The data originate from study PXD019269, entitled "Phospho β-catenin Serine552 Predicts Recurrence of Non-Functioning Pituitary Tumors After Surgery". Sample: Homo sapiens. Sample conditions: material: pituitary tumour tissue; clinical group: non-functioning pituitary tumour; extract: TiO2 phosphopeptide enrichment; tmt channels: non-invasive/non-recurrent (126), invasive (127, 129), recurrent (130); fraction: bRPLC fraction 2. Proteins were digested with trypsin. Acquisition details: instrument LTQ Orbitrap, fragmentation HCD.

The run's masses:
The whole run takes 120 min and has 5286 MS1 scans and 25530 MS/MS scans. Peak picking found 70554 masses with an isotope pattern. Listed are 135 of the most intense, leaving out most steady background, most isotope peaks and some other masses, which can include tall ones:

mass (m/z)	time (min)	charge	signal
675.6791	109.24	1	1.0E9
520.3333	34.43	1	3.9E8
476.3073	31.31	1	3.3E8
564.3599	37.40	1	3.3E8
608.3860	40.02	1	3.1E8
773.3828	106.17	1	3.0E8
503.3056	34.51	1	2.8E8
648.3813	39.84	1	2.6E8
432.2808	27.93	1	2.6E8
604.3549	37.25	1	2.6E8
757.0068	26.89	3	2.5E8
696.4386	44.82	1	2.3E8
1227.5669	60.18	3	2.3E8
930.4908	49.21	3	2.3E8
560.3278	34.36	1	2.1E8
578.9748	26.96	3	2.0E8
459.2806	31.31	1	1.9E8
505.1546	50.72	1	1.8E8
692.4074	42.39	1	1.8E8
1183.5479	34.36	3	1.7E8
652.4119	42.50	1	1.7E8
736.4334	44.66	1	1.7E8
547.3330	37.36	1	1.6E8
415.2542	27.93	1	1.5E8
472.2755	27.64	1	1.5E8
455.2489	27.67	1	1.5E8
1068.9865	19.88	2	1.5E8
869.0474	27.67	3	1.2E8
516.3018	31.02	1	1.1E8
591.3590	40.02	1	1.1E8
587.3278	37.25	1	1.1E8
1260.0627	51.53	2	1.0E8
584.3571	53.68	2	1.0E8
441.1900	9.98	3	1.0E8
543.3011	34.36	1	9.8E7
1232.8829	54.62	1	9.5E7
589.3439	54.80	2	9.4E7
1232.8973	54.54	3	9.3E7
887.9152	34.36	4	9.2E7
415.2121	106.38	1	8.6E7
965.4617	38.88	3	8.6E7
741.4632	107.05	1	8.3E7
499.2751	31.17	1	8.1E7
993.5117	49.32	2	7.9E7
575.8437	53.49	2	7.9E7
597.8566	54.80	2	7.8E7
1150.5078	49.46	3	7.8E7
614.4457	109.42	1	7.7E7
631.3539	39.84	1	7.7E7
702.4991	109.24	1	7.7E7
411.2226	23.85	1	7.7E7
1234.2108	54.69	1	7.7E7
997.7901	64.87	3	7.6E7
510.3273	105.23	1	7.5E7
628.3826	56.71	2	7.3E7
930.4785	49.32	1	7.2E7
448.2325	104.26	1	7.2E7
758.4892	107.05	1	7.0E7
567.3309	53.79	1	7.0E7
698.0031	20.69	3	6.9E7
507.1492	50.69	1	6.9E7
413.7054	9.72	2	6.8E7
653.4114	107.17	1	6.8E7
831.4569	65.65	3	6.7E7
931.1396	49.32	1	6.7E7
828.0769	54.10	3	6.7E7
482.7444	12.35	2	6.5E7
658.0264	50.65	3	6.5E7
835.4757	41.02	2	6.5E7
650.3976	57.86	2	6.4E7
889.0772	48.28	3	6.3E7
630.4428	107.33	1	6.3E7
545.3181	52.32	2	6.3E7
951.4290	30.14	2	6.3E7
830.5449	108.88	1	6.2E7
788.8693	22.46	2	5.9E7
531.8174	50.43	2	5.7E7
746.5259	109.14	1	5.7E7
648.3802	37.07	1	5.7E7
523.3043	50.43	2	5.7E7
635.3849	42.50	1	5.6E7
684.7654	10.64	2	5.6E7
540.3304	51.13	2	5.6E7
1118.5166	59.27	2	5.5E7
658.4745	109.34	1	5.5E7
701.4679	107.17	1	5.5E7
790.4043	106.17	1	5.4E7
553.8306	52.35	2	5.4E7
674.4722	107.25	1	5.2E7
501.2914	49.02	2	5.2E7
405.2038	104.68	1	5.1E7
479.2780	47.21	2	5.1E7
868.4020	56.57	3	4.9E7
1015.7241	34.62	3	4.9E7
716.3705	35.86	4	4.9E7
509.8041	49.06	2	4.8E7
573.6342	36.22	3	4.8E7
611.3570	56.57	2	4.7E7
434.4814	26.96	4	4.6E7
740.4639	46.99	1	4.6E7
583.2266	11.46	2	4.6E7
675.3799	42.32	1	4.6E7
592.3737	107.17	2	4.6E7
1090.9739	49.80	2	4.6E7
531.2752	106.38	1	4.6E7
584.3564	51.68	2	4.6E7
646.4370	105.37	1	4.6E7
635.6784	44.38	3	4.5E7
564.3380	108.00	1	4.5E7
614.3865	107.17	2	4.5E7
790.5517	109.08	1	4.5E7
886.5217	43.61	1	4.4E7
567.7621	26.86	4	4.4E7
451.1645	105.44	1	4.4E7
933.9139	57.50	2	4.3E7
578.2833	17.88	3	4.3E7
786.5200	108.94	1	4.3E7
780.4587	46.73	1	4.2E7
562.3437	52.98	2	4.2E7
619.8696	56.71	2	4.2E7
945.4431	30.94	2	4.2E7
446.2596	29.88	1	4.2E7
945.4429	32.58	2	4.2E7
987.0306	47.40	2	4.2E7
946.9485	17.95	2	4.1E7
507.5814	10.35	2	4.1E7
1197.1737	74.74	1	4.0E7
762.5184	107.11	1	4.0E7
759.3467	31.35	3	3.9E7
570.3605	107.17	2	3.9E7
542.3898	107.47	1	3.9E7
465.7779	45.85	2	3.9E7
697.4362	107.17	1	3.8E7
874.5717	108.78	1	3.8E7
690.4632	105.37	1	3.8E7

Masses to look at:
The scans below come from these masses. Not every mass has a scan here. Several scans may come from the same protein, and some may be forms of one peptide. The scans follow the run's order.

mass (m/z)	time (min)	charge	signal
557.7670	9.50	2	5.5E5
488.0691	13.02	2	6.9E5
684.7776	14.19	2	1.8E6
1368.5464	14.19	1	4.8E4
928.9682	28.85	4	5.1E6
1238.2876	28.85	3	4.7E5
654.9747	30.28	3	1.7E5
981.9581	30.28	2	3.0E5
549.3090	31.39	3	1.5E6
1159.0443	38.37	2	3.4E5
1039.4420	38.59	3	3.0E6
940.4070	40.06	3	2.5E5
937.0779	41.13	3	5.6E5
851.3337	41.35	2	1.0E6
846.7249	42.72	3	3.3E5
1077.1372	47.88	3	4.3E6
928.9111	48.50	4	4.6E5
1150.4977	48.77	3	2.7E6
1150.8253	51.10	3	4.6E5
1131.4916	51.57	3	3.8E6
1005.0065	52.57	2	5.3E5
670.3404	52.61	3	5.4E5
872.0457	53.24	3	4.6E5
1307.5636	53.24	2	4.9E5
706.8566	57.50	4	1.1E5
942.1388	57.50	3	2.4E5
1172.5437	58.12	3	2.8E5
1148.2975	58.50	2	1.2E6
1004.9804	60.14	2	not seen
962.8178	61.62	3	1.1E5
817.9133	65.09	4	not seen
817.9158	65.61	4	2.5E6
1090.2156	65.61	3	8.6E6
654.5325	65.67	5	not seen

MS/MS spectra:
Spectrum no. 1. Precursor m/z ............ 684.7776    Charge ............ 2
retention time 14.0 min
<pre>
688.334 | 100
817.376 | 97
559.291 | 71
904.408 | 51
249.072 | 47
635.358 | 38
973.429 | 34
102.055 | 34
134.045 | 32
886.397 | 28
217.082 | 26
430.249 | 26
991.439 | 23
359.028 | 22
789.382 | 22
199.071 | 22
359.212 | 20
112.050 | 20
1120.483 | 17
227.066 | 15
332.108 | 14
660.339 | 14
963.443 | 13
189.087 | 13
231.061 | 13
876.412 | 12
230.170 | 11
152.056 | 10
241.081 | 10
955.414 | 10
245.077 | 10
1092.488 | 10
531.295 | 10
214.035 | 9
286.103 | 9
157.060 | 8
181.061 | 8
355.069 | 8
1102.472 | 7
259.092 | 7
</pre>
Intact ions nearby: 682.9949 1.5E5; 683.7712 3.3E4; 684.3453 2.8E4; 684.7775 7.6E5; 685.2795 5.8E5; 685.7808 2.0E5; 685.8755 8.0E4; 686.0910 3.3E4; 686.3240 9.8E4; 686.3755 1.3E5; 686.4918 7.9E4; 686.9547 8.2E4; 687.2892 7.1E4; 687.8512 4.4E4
Candidate: [+229.1629]-EAEEESSEDD
Est. probability: 99%
What each peak is: 134.045: y1 +D, 249.072: y2 +D, 359.212: b1 +[+229.1629]-E, 430.249: b2 +A, 559.291: b3 +E, 688.334: b4 +E, 817.376: b5 +E, 904.408: b6 +S, 991.439: b7 +S, 1120.483: b8 +E, 231.061: y2-H2O, 886.397: b6-H2O, 973.429: b7-H2O, 1102.472: b8-H2O, 531.295: a3, 660.339: a4, 789.382: a5, 876.412: a6, 963.443: a7, 1092.488: a8, 189.087: internal ES-CO, 199.071: internal ES-H2O, 217.082: internal ES, 227.066: internal ED-H2O, 241.081: internal EE-H2O, 245.077: internal ED, 259.092: internal EE, 332.108: internal SED, 102.055: imm. E, 230.170: cleaved tag

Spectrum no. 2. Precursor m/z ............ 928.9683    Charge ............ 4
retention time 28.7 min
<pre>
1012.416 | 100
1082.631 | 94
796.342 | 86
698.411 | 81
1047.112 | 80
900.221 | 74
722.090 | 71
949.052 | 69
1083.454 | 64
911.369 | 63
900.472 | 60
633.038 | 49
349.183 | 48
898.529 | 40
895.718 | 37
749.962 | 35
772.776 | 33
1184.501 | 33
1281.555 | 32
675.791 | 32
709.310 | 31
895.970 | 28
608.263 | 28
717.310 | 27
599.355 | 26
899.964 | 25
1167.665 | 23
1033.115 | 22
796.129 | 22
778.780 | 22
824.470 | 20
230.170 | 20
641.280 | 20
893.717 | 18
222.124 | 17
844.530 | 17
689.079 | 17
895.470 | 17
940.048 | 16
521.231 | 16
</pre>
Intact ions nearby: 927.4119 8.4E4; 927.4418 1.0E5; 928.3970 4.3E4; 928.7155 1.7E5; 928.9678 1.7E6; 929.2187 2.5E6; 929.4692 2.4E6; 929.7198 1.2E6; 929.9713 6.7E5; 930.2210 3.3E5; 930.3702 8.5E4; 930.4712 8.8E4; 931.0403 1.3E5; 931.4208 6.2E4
Candidate: [+229.1629]-QEK[+229.1629]PAEK[+229.1629]PAETPVATS[+79.9663]PTATDSTSGDSSR
Est. probability: 95%
What each peak is: 349.183: y3 +SSR, 521.231: y5 +GD, 608.263: y6 +S, 709.310: y7 +T, 796.342: y8 +S, 911.369: y9 +D, 1012.416: y10 +T, 1083.454: y11 +A, 1184.501: y12 +T, 1281.555: y13 +P, 641.280: y13²⁺, 844.530: b3 +[+229.1629]-QEK[+229.1629], 749.962: b7²⁺, 898.529: b10²⁺ +PAE, 599.355: b10³⁺, 949.052: b11²⁺ +T, 633.038: b11³⁺, 1047.112: b13²⁺ +PV, 698.411: b13³⁺, 1082.631: b14²⁺ +A, 722.090: b14³⁺, 675.791: y14-H3PO4²⁺, 940.048: b11-H2O²⁺, 1167.665: b16-H3PO4²⁺, 230.170: cleaved tag

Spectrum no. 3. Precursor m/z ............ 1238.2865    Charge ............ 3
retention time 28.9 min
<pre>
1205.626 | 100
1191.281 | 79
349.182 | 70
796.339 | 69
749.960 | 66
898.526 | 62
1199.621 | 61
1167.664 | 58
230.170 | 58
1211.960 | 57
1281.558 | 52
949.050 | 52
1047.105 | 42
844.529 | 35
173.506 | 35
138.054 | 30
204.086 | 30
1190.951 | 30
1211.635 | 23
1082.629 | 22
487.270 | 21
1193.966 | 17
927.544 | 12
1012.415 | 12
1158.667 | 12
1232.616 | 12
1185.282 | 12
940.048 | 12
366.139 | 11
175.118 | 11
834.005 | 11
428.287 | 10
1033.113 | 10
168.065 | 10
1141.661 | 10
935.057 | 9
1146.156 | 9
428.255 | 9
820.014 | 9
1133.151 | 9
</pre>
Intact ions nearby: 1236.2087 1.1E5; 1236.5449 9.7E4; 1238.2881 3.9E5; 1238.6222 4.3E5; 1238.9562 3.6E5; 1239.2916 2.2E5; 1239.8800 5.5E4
Same neutral mass as scan 2, in a different charge state and at about the same time. The peaks in common include scan 2's b10²⁺, b11²⁺, b13²⁺, b14²⁺, y3, y8, y10 and y13.
Candidate: [+229.1629]-QEK[+229.1629]PAEK[+229.1629]PAETPVATS[+79.9663]PTATDSTSGDSSR
Est. probability: 98%
What each peak is: 175.118: y1 +R, 349.182: y3 +SS, 796.339: y8, 1012.415: y10 +TD, 1281.558: y13 +PTA, 487.270: b2 +[+229.1629]-QE, 844.529: b3 +K[+229.1629], 1141.661: b6 +PAE, 749.960: b7²⁺ +K[+229.1629], 834.005: b9²⁺ +PA, 898.526: b10²⁺ +E, 949.050: b11²⁺ +T, 1047.105: b13²⁺ +PV, 1082.629: b14²⁺ +A, 1133.151: b15²⁺ +T, 940.048: b11-H2O²⁺, 1167.664: b16-H3PO4²⁺, 1205.626: p-H3PO4³⁺, 1232.616: p-NH3³⁺, 230.170: cleaved tag

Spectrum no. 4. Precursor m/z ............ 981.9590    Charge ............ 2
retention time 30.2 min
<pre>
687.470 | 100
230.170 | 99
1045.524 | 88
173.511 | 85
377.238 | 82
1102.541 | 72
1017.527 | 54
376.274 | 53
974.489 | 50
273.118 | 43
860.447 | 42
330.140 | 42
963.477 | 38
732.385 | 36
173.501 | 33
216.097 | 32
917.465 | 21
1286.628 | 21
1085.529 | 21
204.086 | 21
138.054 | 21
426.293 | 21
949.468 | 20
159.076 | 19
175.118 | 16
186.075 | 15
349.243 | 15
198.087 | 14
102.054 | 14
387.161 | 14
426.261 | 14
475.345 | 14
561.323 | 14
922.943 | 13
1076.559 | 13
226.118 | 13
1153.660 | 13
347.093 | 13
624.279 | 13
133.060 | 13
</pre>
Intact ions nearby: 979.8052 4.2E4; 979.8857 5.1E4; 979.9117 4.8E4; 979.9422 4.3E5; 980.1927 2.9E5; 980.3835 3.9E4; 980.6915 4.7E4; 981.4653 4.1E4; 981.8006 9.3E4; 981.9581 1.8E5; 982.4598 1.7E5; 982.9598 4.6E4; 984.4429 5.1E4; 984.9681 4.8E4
Candidate: [+229.1629]-FPSGNQGGAGPSQGSGGGTGG
Est. probability: 99%
What each peak is: 133.060: y2 +GG, 377.238: b1 +[+229.1629]-F, 561.323: b3 +PS, 732.385: b5 +GN, 860.447: b6 +Q, 917.465: b7 +G, 974.489: b8 +G, 1045.524: b9 +A, 1102.541: b10 +G, 1286.628: b12 +PS, 216.097: y3-H2O, 273.118: y4-H2O, 330.140: y5-H2O, 387.161: y6-H2O, 349.243: a1, 1017.527: a9, 159.076: internal GT, 226.118: internal AGP, 230.170: cleaved tag

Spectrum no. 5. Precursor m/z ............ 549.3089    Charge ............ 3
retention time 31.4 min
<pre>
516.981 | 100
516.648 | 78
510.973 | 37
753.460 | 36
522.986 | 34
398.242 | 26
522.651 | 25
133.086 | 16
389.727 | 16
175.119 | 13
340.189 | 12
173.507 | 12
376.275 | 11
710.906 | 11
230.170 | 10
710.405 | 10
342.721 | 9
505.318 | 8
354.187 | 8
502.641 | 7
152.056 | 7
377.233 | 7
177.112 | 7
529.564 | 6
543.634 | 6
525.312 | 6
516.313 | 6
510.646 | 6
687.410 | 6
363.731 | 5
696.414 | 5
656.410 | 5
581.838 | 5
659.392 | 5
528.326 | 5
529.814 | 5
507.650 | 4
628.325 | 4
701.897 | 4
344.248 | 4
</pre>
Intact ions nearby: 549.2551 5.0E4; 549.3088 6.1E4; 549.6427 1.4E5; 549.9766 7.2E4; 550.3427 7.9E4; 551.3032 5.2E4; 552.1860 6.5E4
Candidate: [+229.1629]-RPSRS[+79.9663]PPSLALR
Est. probability: 90%
What each peak is: 175.119: y1 +R, 656.410: y6, 753.460: y7 +P, 377.233: y7²⁺, 363.731: b4²⁺, 581.838: y11-H3PO4²⁺, 398.242: b5-H3PO4²⁺, 687.410: b11-H3PO4²⁺, 516.648: p-H3PO4³⁺, 543.634: p-NH3³⁺, 230.170: cleaved tag, 516.981: p-H3PO4³⁺ M+1

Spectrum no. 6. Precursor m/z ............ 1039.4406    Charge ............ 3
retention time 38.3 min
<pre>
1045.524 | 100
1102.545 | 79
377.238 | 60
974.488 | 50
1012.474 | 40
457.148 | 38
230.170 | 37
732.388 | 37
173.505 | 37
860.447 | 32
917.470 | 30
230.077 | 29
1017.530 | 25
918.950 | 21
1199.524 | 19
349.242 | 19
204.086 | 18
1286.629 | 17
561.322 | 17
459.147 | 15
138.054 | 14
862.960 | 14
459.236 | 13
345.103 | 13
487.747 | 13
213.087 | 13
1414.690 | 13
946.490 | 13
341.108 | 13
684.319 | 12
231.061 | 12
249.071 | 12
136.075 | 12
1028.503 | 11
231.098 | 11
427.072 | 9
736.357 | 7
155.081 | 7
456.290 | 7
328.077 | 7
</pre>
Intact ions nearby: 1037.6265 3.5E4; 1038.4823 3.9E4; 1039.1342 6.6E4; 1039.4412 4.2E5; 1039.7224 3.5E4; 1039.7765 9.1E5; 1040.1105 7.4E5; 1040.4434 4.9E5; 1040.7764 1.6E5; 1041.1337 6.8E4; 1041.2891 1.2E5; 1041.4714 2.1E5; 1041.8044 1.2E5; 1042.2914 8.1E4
Relative to scan 4, the neutral mass is about 1153.40 Da heavier. Recurring here: scan 4's b3, b5, b6, b7, b8, b9, b10 and b12.
Candidate: [+229.1629]-FPSGNQGGAGPSQGSGGGTGGSVYTEDNDDD
Est. probability: 90%
What each peak is: 249.071: y2 +DD, 377.238: b1 +[+229.1629]-F, 561.322: b3 +PS, 732.388: b5 +GN, 860.447: b6 +Q, 917.470: b7 +G, 974.488: b8 +G, 1045.524: b9 +A, 1102.545: b10 +G, 1286.629: b12 +PS, 1414.690: b13 +Q, 231.061: y2-H2O, 1028.503: b9-NH3, 349.242: a1, 946.490: a8, 1017.530: a9, 155.081: internal GP, 213.087: internal TE-H2O, 230.077: internal DN, 231.098: internal TE, 345.103: internal DND, 136.075: imm. Y, 230.170: cleaved tag

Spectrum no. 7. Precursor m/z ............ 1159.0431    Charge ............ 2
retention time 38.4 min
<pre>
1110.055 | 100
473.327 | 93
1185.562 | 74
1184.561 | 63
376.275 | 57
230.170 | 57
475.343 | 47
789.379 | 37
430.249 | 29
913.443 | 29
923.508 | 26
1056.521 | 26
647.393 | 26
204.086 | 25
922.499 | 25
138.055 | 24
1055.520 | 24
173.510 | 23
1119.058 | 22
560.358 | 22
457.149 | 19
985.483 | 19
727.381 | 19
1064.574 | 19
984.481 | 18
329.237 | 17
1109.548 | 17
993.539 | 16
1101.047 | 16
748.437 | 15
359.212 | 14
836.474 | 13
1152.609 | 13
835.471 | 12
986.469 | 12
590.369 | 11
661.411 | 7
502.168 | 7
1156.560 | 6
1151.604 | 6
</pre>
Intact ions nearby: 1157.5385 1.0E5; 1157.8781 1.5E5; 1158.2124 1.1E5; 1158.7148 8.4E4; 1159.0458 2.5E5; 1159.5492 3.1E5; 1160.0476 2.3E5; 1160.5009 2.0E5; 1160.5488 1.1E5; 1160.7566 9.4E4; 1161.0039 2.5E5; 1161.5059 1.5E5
Candidate: [+229.1629]-VSEEDQS[+79.9663]LENSEADVK[+229.1629]
Est. probability: 55%
Lower-ranked matches: [+229.1629]-VSEEDQSLENS[+79.9663]EADVK[+229.1629] (30%)
The site of the modification is ambiguous.
What each peak is, assuming the first: 376.275: y1 +K[+229.1629], 475.343: y2 +V, 590.369: y3 +D, 661.411: y4 +A, 329.237: b1 +[+229.1629]-V, 789.379: b5, 986.469: b7-H3PO4, 1110.055: p-H3PO4²⁺, 230.170: cleaved tag

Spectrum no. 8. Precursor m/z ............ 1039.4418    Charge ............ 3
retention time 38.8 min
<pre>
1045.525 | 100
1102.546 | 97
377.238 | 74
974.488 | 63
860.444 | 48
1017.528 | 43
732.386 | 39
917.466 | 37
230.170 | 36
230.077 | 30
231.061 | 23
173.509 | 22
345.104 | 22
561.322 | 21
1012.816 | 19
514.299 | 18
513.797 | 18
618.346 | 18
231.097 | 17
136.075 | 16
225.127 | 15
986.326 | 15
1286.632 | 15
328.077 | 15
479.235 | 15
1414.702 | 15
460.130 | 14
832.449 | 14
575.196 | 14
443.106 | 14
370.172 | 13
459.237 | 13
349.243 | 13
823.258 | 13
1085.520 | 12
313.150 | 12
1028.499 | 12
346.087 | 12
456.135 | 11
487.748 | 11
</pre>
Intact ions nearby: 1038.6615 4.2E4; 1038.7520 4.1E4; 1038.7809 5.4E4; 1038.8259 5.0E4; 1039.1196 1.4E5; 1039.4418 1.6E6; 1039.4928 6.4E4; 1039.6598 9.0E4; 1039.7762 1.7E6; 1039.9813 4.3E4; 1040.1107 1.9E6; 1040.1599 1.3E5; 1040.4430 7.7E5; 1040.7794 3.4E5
The same precursor as scan 6. Recurring here: scan 6's b5, b6, b7, b8, b9, b10, b12 and b13.
Candidate: [+229.1629]-FPSGNQGGAGPSQGSGGGTGGSVYTEDNDDD
Est. probability: 90%
What each peak is: 823.258: y7, 986.326: y8 +Y, 377.238: b1 +[+229.1629]-F, 561.322: b3 +PS, 618.346: b4 +G, 732.386: b5 +N, 860.444: b6 +Q, 917.466: b7 +G, 974.488: b8 +G, 1045.525: b9 +A, 1102.546: b10 +G, 1286.632: b12 +PS, 1414.702: b13 +Q, 231.061: y2-H2O, 346.087: y3-H2O, 460.130: y4-H2O, 1028.499: b9-NH3, 1085.520: b10-NH3, 349.243: a1, 832.449: a6, 1017.528: a9, 230.077: internal DN, 231.097: internal TE, 313.150: internal PSQ, 345.104: internal DND, 370.172: internal GPSQ, 136.075: imm. Y, 230.170: cleaved tag

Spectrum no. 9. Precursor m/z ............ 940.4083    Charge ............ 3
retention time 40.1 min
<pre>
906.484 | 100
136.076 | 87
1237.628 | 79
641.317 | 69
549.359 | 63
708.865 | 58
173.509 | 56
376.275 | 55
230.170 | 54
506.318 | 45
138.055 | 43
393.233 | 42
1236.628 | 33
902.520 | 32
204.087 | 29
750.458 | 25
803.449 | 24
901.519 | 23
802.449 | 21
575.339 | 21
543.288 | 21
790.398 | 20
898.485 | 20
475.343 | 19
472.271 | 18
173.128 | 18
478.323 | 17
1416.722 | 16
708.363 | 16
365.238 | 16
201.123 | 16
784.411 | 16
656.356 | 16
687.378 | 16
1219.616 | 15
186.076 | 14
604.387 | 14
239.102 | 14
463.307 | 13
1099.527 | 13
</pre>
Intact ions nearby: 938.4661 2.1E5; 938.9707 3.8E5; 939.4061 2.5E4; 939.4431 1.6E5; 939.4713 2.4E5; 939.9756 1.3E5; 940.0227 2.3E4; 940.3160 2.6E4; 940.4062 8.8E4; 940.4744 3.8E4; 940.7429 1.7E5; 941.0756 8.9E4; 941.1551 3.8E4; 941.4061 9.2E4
Candidate: [+229.1629]-GGAGPSQGSGGGTGGSVYTEDNDDDLYG
Est. probability: 60%
What each peak is: 239.102: y2 +YG, 472.271: b4, 656.356: b6 +PS, 784.411: b7 +Q, 1099.527: b12, 136.076: imm. Y, 230.170: cleaved tag

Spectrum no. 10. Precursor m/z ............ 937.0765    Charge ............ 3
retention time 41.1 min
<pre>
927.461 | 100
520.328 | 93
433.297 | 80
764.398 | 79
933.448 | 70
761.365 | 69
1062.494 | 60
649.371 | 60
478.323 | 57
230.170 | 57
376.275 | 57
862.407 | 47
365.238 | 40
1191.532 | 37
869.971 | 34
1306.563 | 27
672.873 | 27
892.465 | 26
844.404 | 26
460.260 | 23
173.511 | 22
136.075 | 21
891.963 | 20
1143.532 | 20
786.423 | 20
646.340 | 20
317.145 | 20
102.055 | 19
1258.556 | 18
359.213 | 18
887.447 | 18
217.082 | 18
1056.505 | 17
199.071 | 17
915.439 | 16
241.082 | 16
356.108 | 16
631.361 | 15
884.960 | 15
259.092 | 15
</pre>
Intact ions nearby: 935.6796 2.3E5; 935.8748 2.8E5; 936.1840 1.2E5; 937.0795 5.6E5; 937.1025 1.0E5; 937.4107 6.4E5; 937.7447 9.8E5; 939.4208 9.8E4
Candidate: [+229.1629]-ETWDTAEEDSGTDSEYDESGK[+229.1629]
Est. probability: 99%
What each peak is: 376.275: y1 +K[+229.1629], 433.297: y2 +G, 520.328: y3 +S, 649.371: y4 +E, 764.398: y5 +D, 927.461: y6 +Y, 1056.505: y7 +E, 1143.532: y8 +S, 1258.556: y9 +D, 359.213: b1 +[+229.1629]-E, 460.260: b2 +T, 646.340: b3 +W, 761.365: b4 +D, 862.407: b5 +T, 933.448: b6 +A, 1062.494: b7 +E, 1191.532: b8 +E, 1306.563: b9 +D, 631.361: y4-H2O, 844.404: b5-H2O, 915.439: b6-H2O, 199.071: internal DT-H2O, 217.082: internal DT, 241.082: internal EE-H2O, 259.092: internal EE, 102.055: imm. E, 136.075: imm. Y, 230.170: cleaved tag

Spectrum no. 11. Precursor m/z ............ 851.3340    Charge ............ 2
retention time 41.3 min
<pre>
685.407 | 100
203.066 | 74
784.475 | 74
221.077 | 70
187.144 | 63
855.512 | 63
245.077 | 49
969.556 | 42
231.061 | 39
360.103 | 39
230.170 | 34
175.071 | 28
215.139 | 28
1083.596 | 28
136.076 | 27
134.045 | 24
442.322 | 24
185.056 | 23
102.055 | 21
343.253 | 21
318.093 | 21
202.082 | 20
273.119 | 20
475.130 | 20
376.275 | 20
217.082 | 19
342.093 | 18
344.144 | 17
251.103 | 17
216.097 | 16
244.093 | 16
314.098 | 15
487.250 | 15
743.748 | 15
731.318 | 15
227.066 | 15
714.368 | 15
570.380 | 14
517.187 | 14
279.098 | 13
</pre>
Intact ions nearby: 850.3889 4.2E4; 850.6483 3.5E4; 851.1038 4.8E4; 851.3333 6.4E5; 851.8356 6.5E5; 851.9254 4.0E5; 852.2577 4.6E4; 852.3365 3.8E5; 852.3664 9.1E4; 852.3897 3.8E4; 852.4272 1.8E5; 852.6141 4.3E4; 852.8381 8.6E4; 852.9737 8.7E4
Candidate: TLSNAEDYLDDEDSD
Est. probability: 90%
What each peak is: 134.045: y1 +D, 221.077: y2 +S, 215.139: b2 +TL, 487.250: b5 +SNA, 731.318: b7 +ED, 203.066: y2-H2O, 318.093: y3-H2O, 187.144: a2, 273.119: internal SNA, 342.093: internal DDE-H2O, 344.144: internal LDD, 360.103: internal DDE, 475.130: internal DDED, 102.055: imm. E, 136.076: imm. Y

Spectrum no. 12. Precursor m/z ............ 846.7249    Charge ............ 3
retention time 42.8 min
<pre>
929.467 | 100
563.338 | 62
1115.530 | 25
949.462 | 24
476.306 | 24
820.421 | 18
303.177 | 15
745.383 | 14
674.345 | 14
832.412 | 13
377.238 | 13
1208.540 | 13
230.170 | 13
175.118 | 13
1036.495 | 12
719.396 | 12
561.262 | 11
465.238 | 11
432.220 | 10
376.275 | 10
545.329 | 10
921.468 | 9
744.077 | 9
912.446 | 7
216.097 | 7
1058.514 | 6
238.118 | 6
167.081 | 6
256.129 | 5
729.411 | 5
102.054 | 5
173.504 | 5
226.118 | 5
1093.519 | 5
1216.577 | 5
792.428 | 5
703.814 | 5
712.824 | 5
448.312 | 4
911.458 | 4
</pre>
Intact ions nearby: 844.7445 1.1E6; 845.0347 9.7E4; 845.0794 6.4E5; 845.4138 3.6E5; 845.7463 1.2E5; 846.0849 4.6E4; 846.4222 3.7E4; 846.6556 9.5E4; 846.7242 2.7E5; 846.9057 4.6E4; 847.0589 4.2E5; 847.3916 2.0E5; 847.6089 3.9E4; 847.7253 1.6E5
Candidate: [+229.1629]-FVSPC[+57.0215]ESGDNTGEPSALEEQR
Est. probability: 99%
What each peak is: 175.118: y1 +R, 303.177: y2 +Q, 432.220: y3 +E, 561.262: y4 +E, 674.345: y5 +L, 745.383: y6 +A, 832.412: y7 +S, 929.467: y8 +P, 465.238: y8²⁺, 1058.514: y9 +E, 1115.530: y10 +G, 1216.577: y11 +T, 377.238: b1 +[+229.1629]-F, 476.306: b2 +V, 563.338: b3 +S, 820.421: b5 +PC[+57.0215], 949.462: b6 +E, 1036.495: b7 +S, 1093.519: b8 +G, 1208.540: b9 +D, 911.458: y8-H2O, 912.446: y8-NH3, 545.329: b3-H2O, 448.312: a2, 792.428: a5, 921.468: a6, 216.097: internal NT, 238.118: internal PSA-H2O, 256.129: internal PSA, 102.054: imm. E, 230.170: cleaved tag

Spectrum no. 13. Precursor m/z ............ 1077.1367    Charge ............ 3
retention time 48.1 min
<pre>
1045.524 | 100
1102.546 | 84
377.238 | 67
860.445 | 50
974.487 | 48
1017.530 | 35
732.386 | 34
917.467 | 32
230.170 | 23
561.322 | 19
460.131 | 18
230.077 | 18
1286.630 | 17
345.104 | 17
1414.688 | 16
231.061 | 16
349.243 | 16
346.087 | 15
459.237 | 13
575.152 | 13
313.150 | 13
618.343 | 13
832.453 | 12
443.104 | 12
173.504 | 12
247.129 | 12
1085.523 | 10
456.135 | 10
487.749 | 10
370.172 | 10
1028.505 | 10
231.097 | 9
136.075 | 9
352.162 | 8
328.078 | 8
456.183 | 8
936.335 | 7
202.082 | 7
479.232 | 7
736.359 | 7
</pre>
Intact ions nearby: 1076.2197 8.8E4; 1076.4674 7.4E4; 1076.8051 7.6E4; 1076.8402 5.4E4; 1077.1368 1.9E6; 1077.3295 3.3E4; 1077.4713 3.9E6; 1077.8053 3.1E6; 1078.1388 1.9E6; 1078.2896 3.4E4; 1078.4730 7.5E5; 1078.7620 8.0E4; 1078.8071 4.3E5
Against scan 8, the neutral mass is about 113.08 Da heavier. The peaks in common include scan 8's b5, b6, b7, b8, b9, b10, b12 and b13. Shifted by that mass: scan 8's y7 to 936.335 (y8 here).
Candidate: [+229.1629]-FPSGNQGGAGPSQGSGGGTGGSVYTEDNDDDL
Est. probability: 90%
What each peak is: 247.129: y2 +DL, 936.335: y8, 377.238: b1 +[+229.1629]-F, 561.322: b3 +PS, 618.343: b4 +G, 732.386: b5 +N, 860.445: b6 +Q, 917.467: b7 +G, 974.487: b8 +G, 1045.524: b9 +A, 1102.546: b10 +G, 1286.630: b12 +PS, 1414.688: b13 +Q, 1028.505: b9-NH3, 1085.523: b10-NH3, 349.243: a1, 832.453: a6, 1017.530: a9, 202.082: internal GSG, 230.077: internal DN, 231.061: internal DD, 231.097: internal TE, 313.150: internal PSQ, 345.104: internal DND, 346.087: internal DDD, 370.172: internal GPSQ, 460.131: internal DNDD, 136.075: imm. Y, 230.170: cleaved tag

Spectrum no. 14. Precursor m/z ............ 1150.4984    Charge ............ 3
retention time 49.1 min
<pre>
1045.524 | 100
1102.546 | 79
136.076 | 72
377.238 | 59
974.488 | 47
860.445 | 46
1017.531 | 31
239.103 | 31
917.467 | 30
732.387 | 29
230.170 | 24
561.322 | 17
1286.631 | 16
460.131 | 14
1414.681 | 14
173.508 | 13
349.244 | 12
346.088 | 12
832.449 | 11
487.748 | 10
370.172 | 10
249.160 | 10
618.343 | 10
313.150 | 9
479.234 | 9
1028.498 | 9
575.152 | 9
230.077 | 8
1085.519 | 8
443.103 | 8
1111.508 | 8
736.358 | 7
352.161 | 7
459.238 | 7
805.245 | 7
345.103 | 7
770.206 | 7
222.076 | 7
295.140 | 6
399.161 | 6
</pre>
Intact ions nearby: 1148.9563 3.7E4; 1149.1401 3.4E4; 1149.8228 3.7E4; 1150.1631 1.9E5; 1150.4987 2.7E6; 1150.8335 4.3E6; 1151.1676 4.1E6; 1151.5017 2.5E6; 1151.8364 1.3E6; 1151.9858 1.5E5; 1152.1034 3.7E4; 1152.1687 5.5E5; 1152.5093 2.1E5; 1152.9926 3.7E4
Relative to scan 13, this peptide measures about 220.09 Da heavier. Recurring here: that scan's b5, b6, b7, b8, b9, b10, b12 and b13.
Candidate: [+229.1629]-FPSGNQGGAGPSQGSGGGTGGSVYTEDNDDDLYG
Est. probability: 90%
What each peak is: 239.103: y2 +YG, 377.238: b1 +[+229.1629]-F, 561.322: b3 +PS, 618.343: b4 +G, 732.387: b5 +N, 860.445: b6 +Q, 917.467: b7 +G, 974.488: b8 +G, 1045.524: b9 +A, 1102.546: b10 +G, 1286.631: b12 +PS, 1414.681: b13 +Q, 1028.498: b9-NH3, 1085.519: b10-NH3, 349.244: a1, 832.449: a6, 1017.531: a9, 230.077: internal DN, 295.140: internal PSQ-H2O, 313.150: internal PSQ, 345.103: internal DND, 346.088: internal DDD, 370.172: internal GPSQ, 460.131: internal DNDD, 136.076: imm. Y, 230.170: cleaved tag

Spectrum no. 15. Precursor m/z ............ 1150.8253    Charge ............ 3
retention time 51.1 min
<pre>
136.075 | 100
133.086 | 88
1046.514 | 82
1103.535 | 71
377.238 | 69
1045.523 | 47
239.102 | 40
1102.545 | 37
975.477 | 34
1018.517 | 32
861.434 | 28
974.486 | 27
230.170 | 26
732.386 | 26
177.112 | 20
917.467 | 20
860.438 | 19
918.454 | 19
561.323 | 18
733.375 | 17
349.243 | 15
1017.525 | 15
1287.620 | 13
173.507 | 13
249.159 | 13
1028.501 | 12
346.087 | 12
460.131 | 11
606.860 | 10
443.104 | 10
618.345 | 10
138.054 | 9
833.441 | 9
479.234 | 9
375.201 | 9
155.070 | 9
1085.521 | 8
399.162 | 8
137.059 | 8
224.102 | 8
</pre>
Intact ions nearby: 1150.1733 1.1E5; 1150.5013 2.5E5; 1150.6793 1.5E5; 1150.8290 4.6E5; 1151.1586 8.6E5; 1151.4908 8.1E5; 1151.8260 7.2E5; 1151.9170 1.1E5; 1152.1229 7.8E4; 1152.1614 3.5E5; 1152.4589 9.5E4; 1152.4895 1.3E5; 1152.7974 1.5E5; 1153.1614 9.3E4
Compared with scan 14, the neutral mass is about 0.98 Da heavier. The peaks in common include scan 14's b1, b3, b4 and y2. Shifted by that mass: scan 14's b5 to 733.375, b6 to 861.434, b7 to 918.454, b8 to 975.477, b9 to 1046.514.
Candidate: [+229.1629]-FPSGN[+0.9840]QGGAGPSQGSGGGTGGSVYTEDNDDDLYG
Est. probability: 70%
Lower-ranked matches: [+229.1629]-FPSGNQ[+0.9840]GGAGPSQGSGGGTGGSVYTEDNDDDLYG (20%)
The site of the modification is ambiguous.
What each peak is, assuming the first: 239.102: y2 +YG, 377.238: b1 +[+229.1629]-F, 561.323: b3 +PS, 618.345: b4 +G, 733.375: b5 +N[+0.9840], 861.434: b6 +Q, 918.454: b7 +G, 975.477: b8 +G, 1046.514: b9 +A, 1103.535: b10 +G, 1287.620: b12 +PS, 1028.501: b9-H2O, 1085.521: b10-H2O, 349.243: a1, 833.441: a6, 1018.517: a9, 346.087: internal DDD, 460.131: internal DNDD, 136.075: imm. Y, 230.170: cleaved tag

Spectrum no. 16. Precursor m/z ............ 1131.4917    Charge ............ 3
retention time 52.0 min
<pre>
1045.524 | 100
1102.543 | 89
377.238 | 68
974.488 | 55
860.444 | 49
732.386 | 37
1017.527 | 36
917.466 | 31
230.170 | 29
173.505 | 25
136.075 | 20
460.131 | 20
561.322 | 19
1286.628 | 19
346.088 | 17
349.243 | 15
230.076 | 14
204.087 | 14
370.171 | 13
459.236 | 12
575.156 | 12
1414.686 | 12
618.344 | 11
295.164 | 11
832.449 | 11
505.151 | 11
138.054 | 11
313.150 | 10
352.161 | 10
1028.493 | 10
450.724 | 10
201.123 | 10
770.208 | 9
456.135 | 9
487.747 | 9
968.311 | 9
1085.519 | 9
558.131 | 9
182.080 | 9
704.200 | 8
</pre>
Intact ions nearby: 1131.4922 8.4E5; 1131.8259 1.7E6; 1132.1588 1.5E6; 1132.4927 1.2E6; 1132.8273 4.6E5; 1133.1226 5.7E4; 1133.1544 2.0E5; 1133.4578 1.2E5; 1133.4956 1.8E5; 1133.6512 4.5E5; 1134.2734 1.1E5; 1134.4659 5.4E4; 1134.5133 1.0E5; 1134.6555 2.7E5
Relative to scan 14, the neutral mass is about 57.02 Da lighter. The peaks in common include that scan's b5, b6, b7, b8, b9, b10, b12 and b13. Shifted by that mass: scan 14's y2 to 182.080 (y1 here).
Candidate: [+229.1629]-FPSGNQGGAGPSQGSGGGTGGSVYTEDNDDDLY
Est. probability: 90%
What each peak is: 182.080: y1 +Y, 295.164: y2 +L, 377.238: b1 +[+229.1629]-F, 561.322: b3 +PS, 618.344: b4 +G, 732.386: b5 +N, 860.444: b6 +Q, 917.466: b7 +G, 974.488: b8 +G, 1045.524: b9 +A, 1102.543: b10 +G, 1286.628: b12 +PS, 1414.686: b13 +Q, 1028.493: b9-NH3, 1085.519: b10-NH3, 349.243: a1, 832.449: a6, 1017.527: a9, 230.076: internal DN, 313.150: internal PSQ, 346.088: internal DDD, 370.171: internal GPSQ, 460.131: internal DNDD, 136.075: imm. Y, 230.170: cleaved tag

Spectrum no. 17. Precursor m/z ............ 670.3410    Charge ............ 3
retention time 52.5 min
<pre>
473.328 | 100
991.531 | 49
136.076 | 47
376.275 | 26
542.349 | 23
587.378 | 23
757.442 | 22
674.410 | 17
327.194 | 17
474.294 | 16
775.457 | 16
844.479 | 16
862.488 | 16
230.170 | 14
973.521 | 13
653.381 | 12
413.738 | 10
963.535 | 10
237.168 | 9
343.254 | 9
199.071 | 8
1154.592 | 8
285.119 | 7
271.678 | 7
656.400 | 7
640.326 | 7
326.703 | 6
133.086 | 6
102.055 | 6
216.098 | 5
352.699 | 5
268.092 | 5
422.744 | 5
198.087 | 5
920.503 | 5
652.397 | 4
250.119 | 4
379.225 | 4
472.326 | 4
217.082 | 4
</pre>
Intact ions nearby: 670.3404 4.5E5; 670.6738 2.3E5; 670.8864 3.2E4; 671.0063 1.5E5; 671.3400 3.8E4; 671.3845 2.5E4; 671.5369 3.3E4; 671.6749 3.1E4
Candidate: [+229.1629]-LMLSTSEYSQS[+79.9663]PK[+229.1629]
Est. probability: 99%
What each peak is: 376.275: y1 +K[+229.1629], 473.328: y2 +P, 237.168: y2²⁺, 640.326: y3 +S[+79.9663], 343.254: b1 +[+229.1629]-L, 474.294: b2 +M, 587.378: b3 +L, 674.410: b4 +S, 775.457: b5 +T, 862.488: b6 +S, 991.531: b7 +E, 1154.592: b8 +Y, 542.349: y3-H3PO4, 271.678: y3-H3PO4²⁺, 379.225: y5-H3PO4²⁺, 920.503: y6-H3PO4, 656.400: b4-H2O, 757.442: b5-H2O, 844.479: b6-H2O, 973.521: b7-H2O, 963.535: a7, 198.087: internal SQ-H2O, 199.071: internal SE-H2O, 216.098: internal SQ, 217.082: internal SE, 102.055: imm. E, 136.076: imm. Y, 230.170: cleaved tag

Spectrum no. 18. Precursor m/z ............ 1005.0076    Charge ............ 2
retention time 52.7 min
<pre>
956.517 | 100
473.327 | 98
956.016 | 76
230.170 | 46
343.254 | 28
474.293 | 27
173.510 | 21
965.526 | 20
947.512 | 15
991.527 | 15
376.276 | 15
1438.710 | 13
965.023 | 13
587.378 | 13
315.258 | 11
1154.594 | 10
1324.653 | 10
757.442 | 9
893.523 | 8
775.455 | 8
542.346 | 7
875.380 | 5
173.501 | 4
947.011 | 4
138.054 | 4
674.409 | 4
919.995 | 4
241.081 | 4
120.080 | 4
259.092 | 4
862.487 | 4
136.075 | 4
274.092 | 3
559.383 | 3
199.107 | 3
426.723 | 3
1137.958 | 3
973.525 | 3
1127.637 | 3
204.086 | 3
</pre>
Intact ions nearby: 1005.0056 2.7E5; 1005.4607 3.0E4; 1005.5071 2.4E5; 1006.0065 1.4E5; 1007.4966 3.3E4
Same neutral mass as scan 17, at another charge and at about the same time. Shared peaks include scan 17's b3, b4, b5, b6, b7, b8, y1 and y2.
Candidate: [+229.1629]-LMLSTSEYSQS[+79.9663]PK[+229.1629]
Est. probability: 95%
What each peak is: 376.276: y1 +K[+229.1629], 473.327: y2 +P, 343.254: b1 +[+229.1629]-L, 474.293: b2 +M, 587.378: b3 +L, 674.409: b4 +S, 775.455: b5 +T, 862.487: b6 +S, 991.527: b7 +E, 1154.594: b8 +Y, 542.346: y3-H3PO4, 1324.653: y10-H3PO4, 757.442: b5-H2O, 973.525: b7-H2O, 1438.710: b11-H3PO4, 315.258: a1, 559.383: a3, 956.016: p-H3PO4²⁺, 136.075: imm. Y, 230.170: cleaved tag, 956.517: p-H3PO4²⁺ M+1

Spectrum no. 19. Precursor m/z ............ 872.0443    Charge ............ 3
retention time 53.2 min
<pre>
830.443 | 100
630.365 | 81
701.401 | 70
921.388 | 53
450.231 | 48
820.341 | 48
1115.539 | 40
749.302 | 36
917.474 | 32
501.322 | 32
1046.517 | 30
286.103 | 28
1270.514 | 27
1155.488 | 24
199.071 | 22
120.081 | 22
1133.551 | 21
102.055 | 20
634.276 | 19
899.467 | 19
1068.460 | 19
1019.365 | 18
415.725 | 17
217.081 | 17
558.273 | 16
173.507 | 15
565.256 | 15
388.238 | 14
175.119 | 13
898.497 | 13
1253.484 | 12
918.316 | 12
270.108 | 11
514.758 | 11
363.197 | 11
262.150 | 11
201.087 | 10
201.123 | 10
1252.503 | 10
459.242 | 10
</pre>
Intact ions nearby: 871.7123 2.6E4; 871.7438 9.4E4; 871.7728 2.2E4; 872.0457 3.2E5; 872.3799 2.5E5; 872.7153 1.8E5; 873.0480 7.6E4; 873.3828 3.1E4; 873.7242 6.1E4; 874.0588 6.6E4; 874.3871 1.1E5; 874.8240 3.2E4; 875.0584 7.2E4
Candidate: [+229.1629]-SALEAESESLDSFTADS[+79.9663]DSTSR
Est. probability: 99%
What each peak is: 175.119: y1 +R, 262.150: y2 +S, 363.197: y3 +T, 450.231: y4 +S, 565.256: y5 +D, 918.316: y8 +ADS[+79.9663], 1019.365: y9 +T, 388.238: b2 +[+229.1629]-SA, 501.322: b3 +L, 630.365: b4 +E, 701.401: b5 +A, 830.443: b6 +E, 917.474: b7 +S, 1046.517: b8 +E, 1133.551: b9 +S, 634.276: y6-H3PO4, 749.302: y7-H3PO4, 820.341: y8-H3PO4, 921.388: y9-H3PO4, 1068.460: y10-H3PO4, 1155.488: y11-H3PO4, 1270.514: y12-H3PO4, 899.467: b7-H2O, 1115.539: b9-H2O, 199.071: internal ES-H2O, 201.087: internal EA, 201.123: internal SL, 217.081: internal ES, 102.055: imm. E, 120.081: imm. F

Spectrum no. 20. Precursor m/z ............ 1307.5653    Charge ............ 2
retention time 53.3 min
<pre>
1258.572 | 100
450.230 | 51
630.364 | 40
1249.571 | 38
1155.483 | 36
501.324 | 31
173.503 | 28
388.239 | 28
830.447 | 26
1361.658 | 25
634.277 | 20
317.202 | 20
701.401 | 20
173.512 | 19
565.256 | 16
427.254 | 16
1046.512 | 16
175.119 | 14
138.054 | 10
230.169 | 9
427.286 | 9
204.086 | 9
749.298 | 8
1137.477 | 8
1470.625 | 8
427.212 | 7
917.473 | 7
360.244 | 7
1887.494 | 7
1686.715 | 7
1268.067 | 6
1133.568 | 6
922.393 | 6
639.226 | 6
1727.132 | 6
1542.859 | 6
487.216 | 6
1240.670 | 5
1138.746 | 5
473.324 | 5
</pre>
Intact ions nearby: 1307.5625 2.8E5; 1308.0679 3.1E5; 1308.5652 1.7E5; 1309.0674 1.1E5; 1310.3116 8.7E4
Same neutral mass as scan 19, in a different charge state and at about the same time. Recurring here: that scan's b4, b5, b6, b7, b8, y1, y4 and y5.
Candidate: [+229.1629]-SALEAESESLDSFTADS[+79.9663]DSTSR
Est. probability: 99%
What each peak is: 175.119: y1 +R, 450.230: y4 +STS, 565.256: y5 +D, 317.202: b1 +[+229.1629]-S, 388.239: b2 +A, 501.324: b3 +L, 630.364: b4 +E, 701.401: b5 +A, 830.447: b6 +E, 917.473: b7 +S, 1046.512: b8 +E, 1361.658: b11 +SLD, 634.277: y6-H3PO4, 749.298: y7-H3PO4, 1155.483: y11-H3PO4, 1470.625: y14-H3PO4, 1686.715: y16-H3PO4, 360.244: a2, 473.324: a3, 1258.572: p-H3PO4²⁺, 230.169: cleaved tag

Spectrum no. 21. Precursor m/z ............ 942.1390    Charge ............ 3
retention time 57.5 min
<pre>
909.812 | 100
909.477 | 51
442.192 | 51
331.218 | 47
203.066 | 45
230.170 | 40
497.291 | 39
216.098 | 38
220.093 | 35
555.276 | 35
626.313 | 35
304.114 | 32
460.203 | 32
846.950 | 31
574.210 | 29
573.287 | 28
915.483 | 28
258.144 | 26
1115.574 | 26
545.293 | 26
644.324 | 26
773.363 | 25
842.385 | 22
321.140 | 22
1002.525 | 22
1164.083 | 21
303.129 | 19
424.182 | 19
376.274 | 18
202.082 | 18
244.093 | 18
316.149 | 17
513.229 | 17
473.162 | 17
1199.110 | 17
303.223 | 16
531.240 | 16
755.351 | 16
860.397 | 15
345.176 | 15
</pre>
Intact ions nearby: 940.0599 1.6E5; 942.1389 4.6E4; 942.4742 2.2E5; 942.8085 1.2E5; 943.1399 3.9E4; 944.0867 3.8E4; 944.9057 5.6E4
Candidate: [+229.1629]-TPS[+79.9663]PEPVDK[+229.1629]DFYSEFGNK[+229.1629]
Est. probability: 90%
What each peak is: 376.274: y1 +K[+229.1629], 846.950: y10²⁺, 1002.525: y13²⁺ +PVD, 1115.574: y15²⁺ +PE, 331.218: b1 +[+229.1629]-T, 497.291: b3-H3PO4, 303.223: a1, 909.477: p-H3PO4³⁺, 230.170: cleaved tag, 909.812: p-H3PO4³⁺ M+1

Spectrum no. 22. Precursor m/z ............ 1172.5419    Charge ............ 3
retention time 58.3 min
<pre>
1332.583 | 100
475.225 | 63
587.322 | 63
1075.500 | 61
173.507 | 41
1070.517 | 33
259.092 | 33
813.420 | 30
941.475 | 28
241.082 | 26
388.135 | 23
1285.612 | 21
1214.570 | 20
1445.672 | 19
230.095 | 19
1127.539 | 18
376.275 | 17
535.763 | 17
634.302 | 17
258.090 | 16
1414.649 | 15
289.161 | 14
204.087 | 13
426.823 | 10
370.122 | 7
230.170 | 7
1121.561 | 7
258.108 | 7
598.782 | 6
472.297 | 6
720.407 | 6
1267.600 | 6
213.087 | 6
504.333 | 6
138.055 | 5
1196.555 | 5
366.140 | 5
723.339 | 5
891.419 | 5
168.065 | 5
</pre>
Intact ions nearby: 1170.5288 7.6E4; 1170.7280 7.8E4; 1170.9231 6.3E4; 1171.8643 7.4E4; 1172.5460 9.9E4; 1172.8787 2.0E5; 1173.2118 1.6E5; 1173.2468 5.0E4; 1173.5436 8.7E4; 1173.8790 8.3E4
Candidate: [+229.1629]-LEDPEQEGSAEEEELGVLPC[+57.0215]PSTSLDGENR
Est. probability: 99%
What each peak is: 289.161: y2 +NR, 475.225: y4 +GE, 891.419: y8, 1075.500: y10 +PS, 1332.583: y12 +PC[+57.0215], 1445.672: y13 +L, 723.339: y13²⁺, 472.297: b2 +[+229.1629]-LE, 587.322: b3 +D, 813.420: b5 +PE, 941.475: b6 +Q, 1070.517: b7 +E, 1127.539: b8 +G, 1214.570: b9 +S, 1285.612: b10 +A, 1414.649: b11 +E, 1196.555: b9-H2O, 1267.600: b10-H2O, 213.087: internal DP, 230.095: internal PC[+57.0215]-CO, 241.082: internal EE-H2O, 258.090: internal PC[+57.0215], 258.108: internal EQ, 259.092: internal EE, 370.122: internal EEE-H2O, 388.135: internal EEE, 230.170: cleaved tag

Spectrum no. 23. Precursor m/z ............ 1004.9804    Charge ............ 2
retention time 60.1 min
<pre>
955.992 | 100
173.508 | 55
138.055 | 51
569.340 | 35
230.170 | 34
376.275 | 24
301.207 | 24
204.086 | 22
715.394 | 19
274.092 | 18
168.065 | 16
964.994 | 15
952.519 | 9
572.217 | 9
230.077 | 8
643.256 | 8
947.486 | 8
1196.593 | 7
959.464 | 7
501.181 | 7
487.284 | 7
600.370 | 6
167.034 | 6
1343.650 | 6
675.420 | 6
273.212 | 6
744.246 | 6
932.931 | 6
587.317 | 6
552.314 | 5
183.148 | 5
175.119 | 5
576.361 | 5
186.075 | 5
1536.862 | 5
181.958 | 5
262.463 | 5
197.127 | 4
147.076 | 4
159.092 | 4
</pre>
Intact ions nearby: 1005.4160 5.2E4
Candidate: [+229.1629]-AWLDEDSNLS[+79.9663]PSPLR
Est. probability: 55%
Lower-ranked matches: [+229.1629]-AWLDEDS[+79.9663]NLSPSPLR (40%)
The site of the modification is ambiguous.
What each peak is, assuming the first: 175.119: y1 +R, 569.340: y5, 301.207: b1 +[+229.1629]-A, 487.284: b2 +W, 600.370: b3 +L, 715.394: b4 +D, 959.464: b6 +ED, 552.314: y5-NH3, 952.519: y9-H3PO4, 1196.593: y11-H3PO4, 273.212: a1, 955.992: p-H3PO4²⁺, 159.092: imm. W, 230.170: cleaved tag

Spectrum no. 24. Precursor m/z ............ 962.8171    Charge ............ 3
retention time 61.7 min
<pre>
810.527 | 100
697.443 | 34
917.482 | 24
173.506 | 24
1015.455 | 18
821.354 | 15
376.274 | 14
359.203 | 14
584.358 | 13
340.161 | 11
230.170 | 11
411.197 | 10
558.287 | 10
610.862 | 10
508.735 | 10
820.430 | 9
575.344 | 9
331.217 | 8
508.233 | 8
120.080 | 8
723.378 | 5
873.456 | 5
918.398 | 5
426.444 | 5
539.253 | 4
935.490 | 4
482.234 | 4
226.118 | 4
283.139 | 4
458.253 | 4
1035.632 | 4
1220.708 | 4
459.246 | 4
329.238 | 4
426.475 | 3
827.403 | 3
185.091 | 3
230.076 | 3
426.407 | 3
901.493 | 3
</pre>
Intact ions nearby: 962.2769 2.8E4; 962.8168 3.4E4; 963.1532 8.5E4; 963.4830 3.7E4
Candidate: [+229.1629]-TPGVLLPGAGGAAGFGMTSPPPPTS[+79.9663]PSR
Est. probability: 85%
What each peak is: 359.203: y3 +PSR, 821.354: y7, 918.398: y8 +P, 1015.455: y9 +P, 508.233: y9²⁺, 331.217: b1 +[+229.1629]-T, 584.358: b4 +PGV, 697.443: b5 +L, 810.527: b6 +L, 1035.632: b9 +PGA, 1220.708: b12 +GGA, 723.378: y7-H3PO4, 820.430: y8-H3PO4, 917.482: y9-H3PO4, 459.246: y9-H3PO4²⁺, 185.091: internal SP, 226.118: internal PGA, 283.139: internal PGAG, 340.161: internal PGAGG, 411.197: internal PGAGGA, 120.080: imm. F, 230.170: cleaved tag, 508.735: y9²⁺ M+1

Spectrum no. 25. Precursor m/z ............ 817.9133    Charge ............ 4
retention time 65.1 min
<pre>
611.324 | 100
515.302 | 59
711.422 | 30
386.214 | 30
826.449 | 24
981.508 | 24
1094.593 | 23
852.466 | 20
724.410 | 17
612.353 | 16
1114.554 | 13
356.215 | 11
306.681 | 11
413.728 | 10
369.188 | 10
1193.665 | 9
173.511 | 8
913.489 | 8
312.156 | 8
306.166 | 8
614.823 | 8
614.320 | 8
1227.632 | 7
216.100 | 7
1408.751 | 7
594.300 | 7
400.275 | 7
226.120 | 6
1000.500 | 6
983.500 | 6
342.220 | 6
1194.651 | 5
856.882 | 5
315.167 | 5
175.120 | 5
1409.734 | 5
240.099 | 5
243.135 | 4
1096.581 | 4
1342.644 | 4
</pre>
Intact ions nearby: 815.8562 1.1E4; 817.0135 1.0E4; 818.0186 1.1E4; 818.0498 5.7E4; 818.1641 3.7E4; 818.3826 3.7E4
Candidate: [+229.1629]-VADPVDSSNLDTC[+57.0215]GSISQVIEQLPQPNR
Est. probability: 99%
What each peak is: 175.120: y1 +R, 386.214: y3 +PN, 611.324: y5 +PQ, 306.166: y5²⁺, 724.410: y6 +L, 852.466: y7 +Q, 981.508: y8 +E, 1094.593: y9 +I, 1193.665: y10 +V, 1408.751: y12 +SQ, 400.275: b2 +[+229.1629]-VA, 515.302: b3 +D, 612.353: b4 +P, 711.422: b5 +V, 826.449: b6 +D, 913.489: b7 +S, 1114.554: b9 +SN, 1227.632: b10 +L, 369.188: y3-NH3, 594.300: y5-NH3, 216.100: internal SQ, 226.120: internal PQ, 243.135: internal IE, 312.156: internal DPV, 315.167: internal SNL

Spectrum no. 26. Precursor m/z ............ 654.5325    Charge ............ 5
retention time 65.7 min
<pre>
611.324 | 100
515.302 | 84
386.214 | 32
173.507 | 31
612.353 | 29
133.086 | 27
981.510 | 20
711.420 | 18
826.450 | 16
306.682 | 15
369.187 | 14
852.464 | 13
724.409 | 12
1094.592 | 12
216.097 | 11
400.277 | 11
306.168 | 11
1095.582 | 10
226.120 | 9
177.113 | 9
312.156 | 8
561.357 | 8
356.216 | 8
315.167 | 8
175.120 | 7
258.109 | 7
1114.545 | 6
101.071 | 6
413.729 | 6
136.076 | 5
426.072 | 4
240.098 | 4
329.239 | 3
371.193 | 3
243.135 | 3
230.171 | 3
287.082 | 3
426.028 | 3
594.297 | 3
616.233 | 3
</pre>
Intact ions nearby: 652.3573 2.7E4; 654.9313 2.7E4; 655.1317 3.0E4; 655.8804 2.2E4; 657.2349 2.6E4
The same neutral mass as scan 25, at another charge. The peaks in common include that scan's y1, y3, y5, y5²⁺, y6, y7, y8 and y9.
Candidate: [+229.1629]-VADPVDSSNLDTC[+57.0215]GSISQVIEQLPQPNR
Est. probability: 99%
What each peak is: 175.120: y1 +R, 386.214: y3 +PN, 611.324: y5 +PQ, 306.168: y5²⁺, 724.409: y6 +L, 852.464: y7 +Q, 981.510: y8 +E, 1094.592: y9 +I, 329.239: b1 +[+229.1629]-V, 400.277: b2 +A, 515.302: b3 +D, 612.353: b4 +P, 711.420: b5 +V, 826.450: b6 +D, 1114.545: b9 +SSN, 369.187: y3-NH3, 594.297: y5-NH3, 216.097: internal SQ, 226.120: internal PQ, 240.098: internal EQ-H2O, 243.135: internal IE, 258.109: internal EQ, 312.156: internal DPV, 315.167: internal SNL, 371.193: internal IEQ, 101.071: imm. Q, 230.171: cleaved tag

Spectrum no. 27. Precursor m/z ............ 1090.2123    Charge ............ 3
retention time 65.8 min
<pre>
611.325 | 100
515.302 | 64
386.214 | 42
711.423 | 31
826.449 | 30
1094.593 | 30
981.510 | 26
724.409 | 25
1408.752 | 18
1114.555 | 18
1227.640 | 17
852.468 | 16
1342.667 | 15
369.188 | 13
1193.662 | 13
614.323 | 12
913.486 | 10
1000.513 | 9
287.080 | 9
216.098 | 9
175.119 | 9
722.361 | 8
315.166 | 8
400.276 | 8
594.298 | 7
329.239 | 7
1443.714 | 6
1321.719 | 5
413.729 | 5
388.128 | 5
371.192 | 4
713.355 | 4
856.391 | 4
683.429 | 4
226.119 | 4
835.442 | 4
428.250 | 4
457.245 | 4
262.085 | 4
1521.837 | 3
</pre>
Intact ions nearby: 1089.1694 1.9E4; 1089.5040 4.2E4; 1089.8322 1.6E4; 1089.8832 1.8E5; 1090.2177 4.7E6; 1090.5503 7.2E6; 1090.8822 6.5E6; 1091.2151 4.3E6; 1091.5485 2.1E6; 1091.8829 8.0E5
Same neutral mass as scan 25, at another charge. Recurring here: scan 25's y3, y5, y6, y7, y8, y9, y10 and y12.
Candidate: [+229.1629]-VADPVDSSNLDTC[+57.0215]GSISQVIEQLPQPNR
Est. probability: 99%
What each peak is: 175.119: y1 +R, 386.214: y3 +PN, 611.325: y5 +PQ, 724.409: y6 +L, 852.468: y7 +Q, 981.510: y8 +E, 1094.593: y9 +I, 1193.662: y10 +V, 1321.719: y11 +Q, 1408.752: y12 +S, 1521.837: y13 +I, 329.239: b1 +[+229.1629]-V, 400.276: b2 +A, 515.302: b3 +D, 711.423: b5 +PV, 826.449: b6 +D, 913.486: b7 +S, 1000.513: b8 +S, 1114.555: b9 +N, 1227.640: b10 +L, 1342.667: b11 +D, 1443.714: b12 +T, 369.188: y3-NH3, 594.298: y5-NH3, 835.442: y7-NH3, 683.429: a5, 216.098: internal SQ, 226.119: internal PQ, 262.085: internal TC[+57.0215], 315.166: internal SNL, 371.192: internal IEQ, 428.250: internal ISQV

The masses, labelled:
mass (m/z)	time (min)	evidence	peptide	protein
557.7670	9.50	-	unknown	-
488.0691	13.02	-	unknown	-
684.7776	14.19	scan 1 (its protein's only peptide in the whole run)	[+229.1629]-EAEEESSEDD	EIF2B5 (rests on one peptide)
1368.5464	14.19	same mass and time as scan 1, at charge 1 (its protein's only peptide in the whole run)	[+229.1629]-EAEEESSEDD	EIF2B5 (rests on one peptide)
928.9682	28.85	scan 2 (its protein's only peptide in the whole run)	[+229.1629]-QEK[+229.1629]PAEK[+229.1629]PAETPVATS[+79.9663]PTATDSTSGDSSR	RAD23B (rests on one peptide)
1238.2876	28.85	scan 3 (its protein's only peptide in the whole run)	[+229.1629]-QEK[+229.1629]PAEK[+229.1629]PAETPVATS[+79.9663]PTATDSTSGDSSR	RAD23B (rests on one peptide)
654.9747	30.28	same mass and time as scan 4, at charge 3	[+229.1629]-FPSGNQGGAGPSQGSGGGTGG	VCP
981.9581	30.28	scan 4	[+229.1629]-FPSGNQGGAGPSQGSGGGTGG	VCP
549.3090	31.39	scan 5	[+229.1629]-RPSRS[+79.9663]PPSLALR	ARHGEF11
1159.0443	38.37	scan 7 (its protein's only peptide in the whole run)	[+229.1629]-VSEEDQS[+79.9663]LENSEADVK[+229.1629] (site uncertain)	ABCA2 (rests on one peptide)
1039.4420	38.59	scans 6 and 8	[+229.1629]-FPSGNQGGAGPSQGSGGGTGGSVYTEDNDDD	VCP
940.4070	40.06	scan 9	[+229.1629]-GGAGPSQGSGGGTGGSVYTEDNDDDLYG (uncertain)	VCP, if the peptide is right
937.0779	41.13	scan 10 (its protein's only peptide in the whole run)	[+229.1629]-ETWDTAEEDSGTDSEYDESGK[+229.1629]	USP47 (rests on one peptide)
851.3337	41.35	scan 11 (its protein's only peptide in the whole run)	TLSNAEDYLDDEDSD	OSTF1 (rests on one peptide)
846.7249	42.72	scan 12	[+229.1629]-FVSPC[+57.0215]ESGDNTGEPSALEEQR	TP53BP1
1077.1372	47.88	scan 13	[+229.1629]-FPSGNQGGAGPSQGSGGGTGGSVYTEDNDDDL	VCP
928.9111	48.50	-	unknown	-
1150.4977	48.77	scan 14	[+229.1629]-FPSGNQGGAGPSQGSGGGTGGSVYTEDNDDDLYG	VCP
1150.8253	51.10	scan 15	[+229.1629]-FPSGN[+0.9840]QGGAGPSQGSGGGTGGSVYTEDNDDDLYG (site uncertain)	VCP
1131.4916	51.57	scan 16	[+229.1629]-FPSGNQGGAGPSQGSGGGTGGSVYTEDNDDDLY	VCP
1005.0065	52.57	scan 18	[+229.1629]-LMLSTSEYSQS[+79.9663]PK[+229.1629]	TP53BP1
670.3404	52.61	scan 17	[+229.1629]-LMLSTSEYSQS[+79.9663]PK[+229.1629]	TP53BP1
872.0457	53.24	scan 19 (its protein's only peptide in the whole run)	[+229.1629]-SALEAESESLDSFTADS[+79.9663]DSTSR	SYTL4 (rests on one peptide)
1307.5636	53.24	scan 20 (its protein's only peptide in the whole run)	[+229.1629]-SALEAESESLDSFTADS[+79.9663]DSTSR	SYTL4 (rests on one peptide)
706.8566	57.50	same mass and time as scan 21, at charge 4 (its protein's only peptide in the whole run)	[+229.1629]-TPS[+79.9663]PEPVDK[+229.1629]DFYSEFGNK[+229.1629]	NISCH (rests on one peptide)
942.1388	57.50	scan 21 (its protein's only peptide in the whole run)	[+229.1629]-TPS[+79.9663]PEPVDK[+229.1629]DFYSEFGNK[+229.1629]	NISCH (rests on one peptide)
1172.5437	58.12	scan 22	[+229.1629]-LEDPEQEGSAEEEELGVLPC[+57.0215]PSTSLDGENR	ARHGEF11
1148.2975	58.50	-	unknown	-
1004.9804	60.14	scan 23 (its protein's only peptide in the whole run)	[+229.1629]-AWLDEDSNLS[+79.9663]PSPLR (site uncertain)	INO80B (rests on one peptide)
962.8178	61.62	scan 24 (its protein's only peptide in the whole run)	[+229.1629]-TPGVLLPGAGGAAGFGMTSPPPPTS[+79.9663]PSR	EP400 (or a close relative) (rests on one peptide)
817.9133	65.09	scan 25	[+229.1629]-VADPVDSSNLDTC[+57.0215]GSISQVIEQLPQPNR	TP53BP1
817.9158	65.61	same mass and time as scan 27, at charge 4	[+229.1629]-VADPVDSSNLDTC[+57.0215]GSISQVIEQLPQPNR	TP53BP1
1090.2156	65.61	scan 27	[+229.1629]-VADPVDSSNLDTC[+57.0215]GSISQVIEQLPQPNR	TP53BP1
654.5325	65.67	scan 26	[+229.1629]-VADPVDSSNLDTC[+57.0215]GSISQVIEQLPQPNR	TP53BP1

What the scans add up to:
- Scans 4, 6, 8, 13, 14, 15 and 16: 5 peptides of Transitional endoplasmic reticulum ATPase (VCP, P55072). These scans cover residues 773-806 of its 806 residues. Scan 9 may belong here too.
- Scans 5 and 22: 2 peptides of Rho guanine nucleotide exchange factor 11 (ARHGEF11, O15085). These scans cover residues 1147-1176 and 1409-1420 of its 1522 residues.
- Scans 12, 17, 18, 25, 26 and 27: 3 peptides of TP53-binding protein 1 (TP53BP1, Q12888). These scans cover residues 89-116, 515-527 and 1699-1719 of its 1972 residues.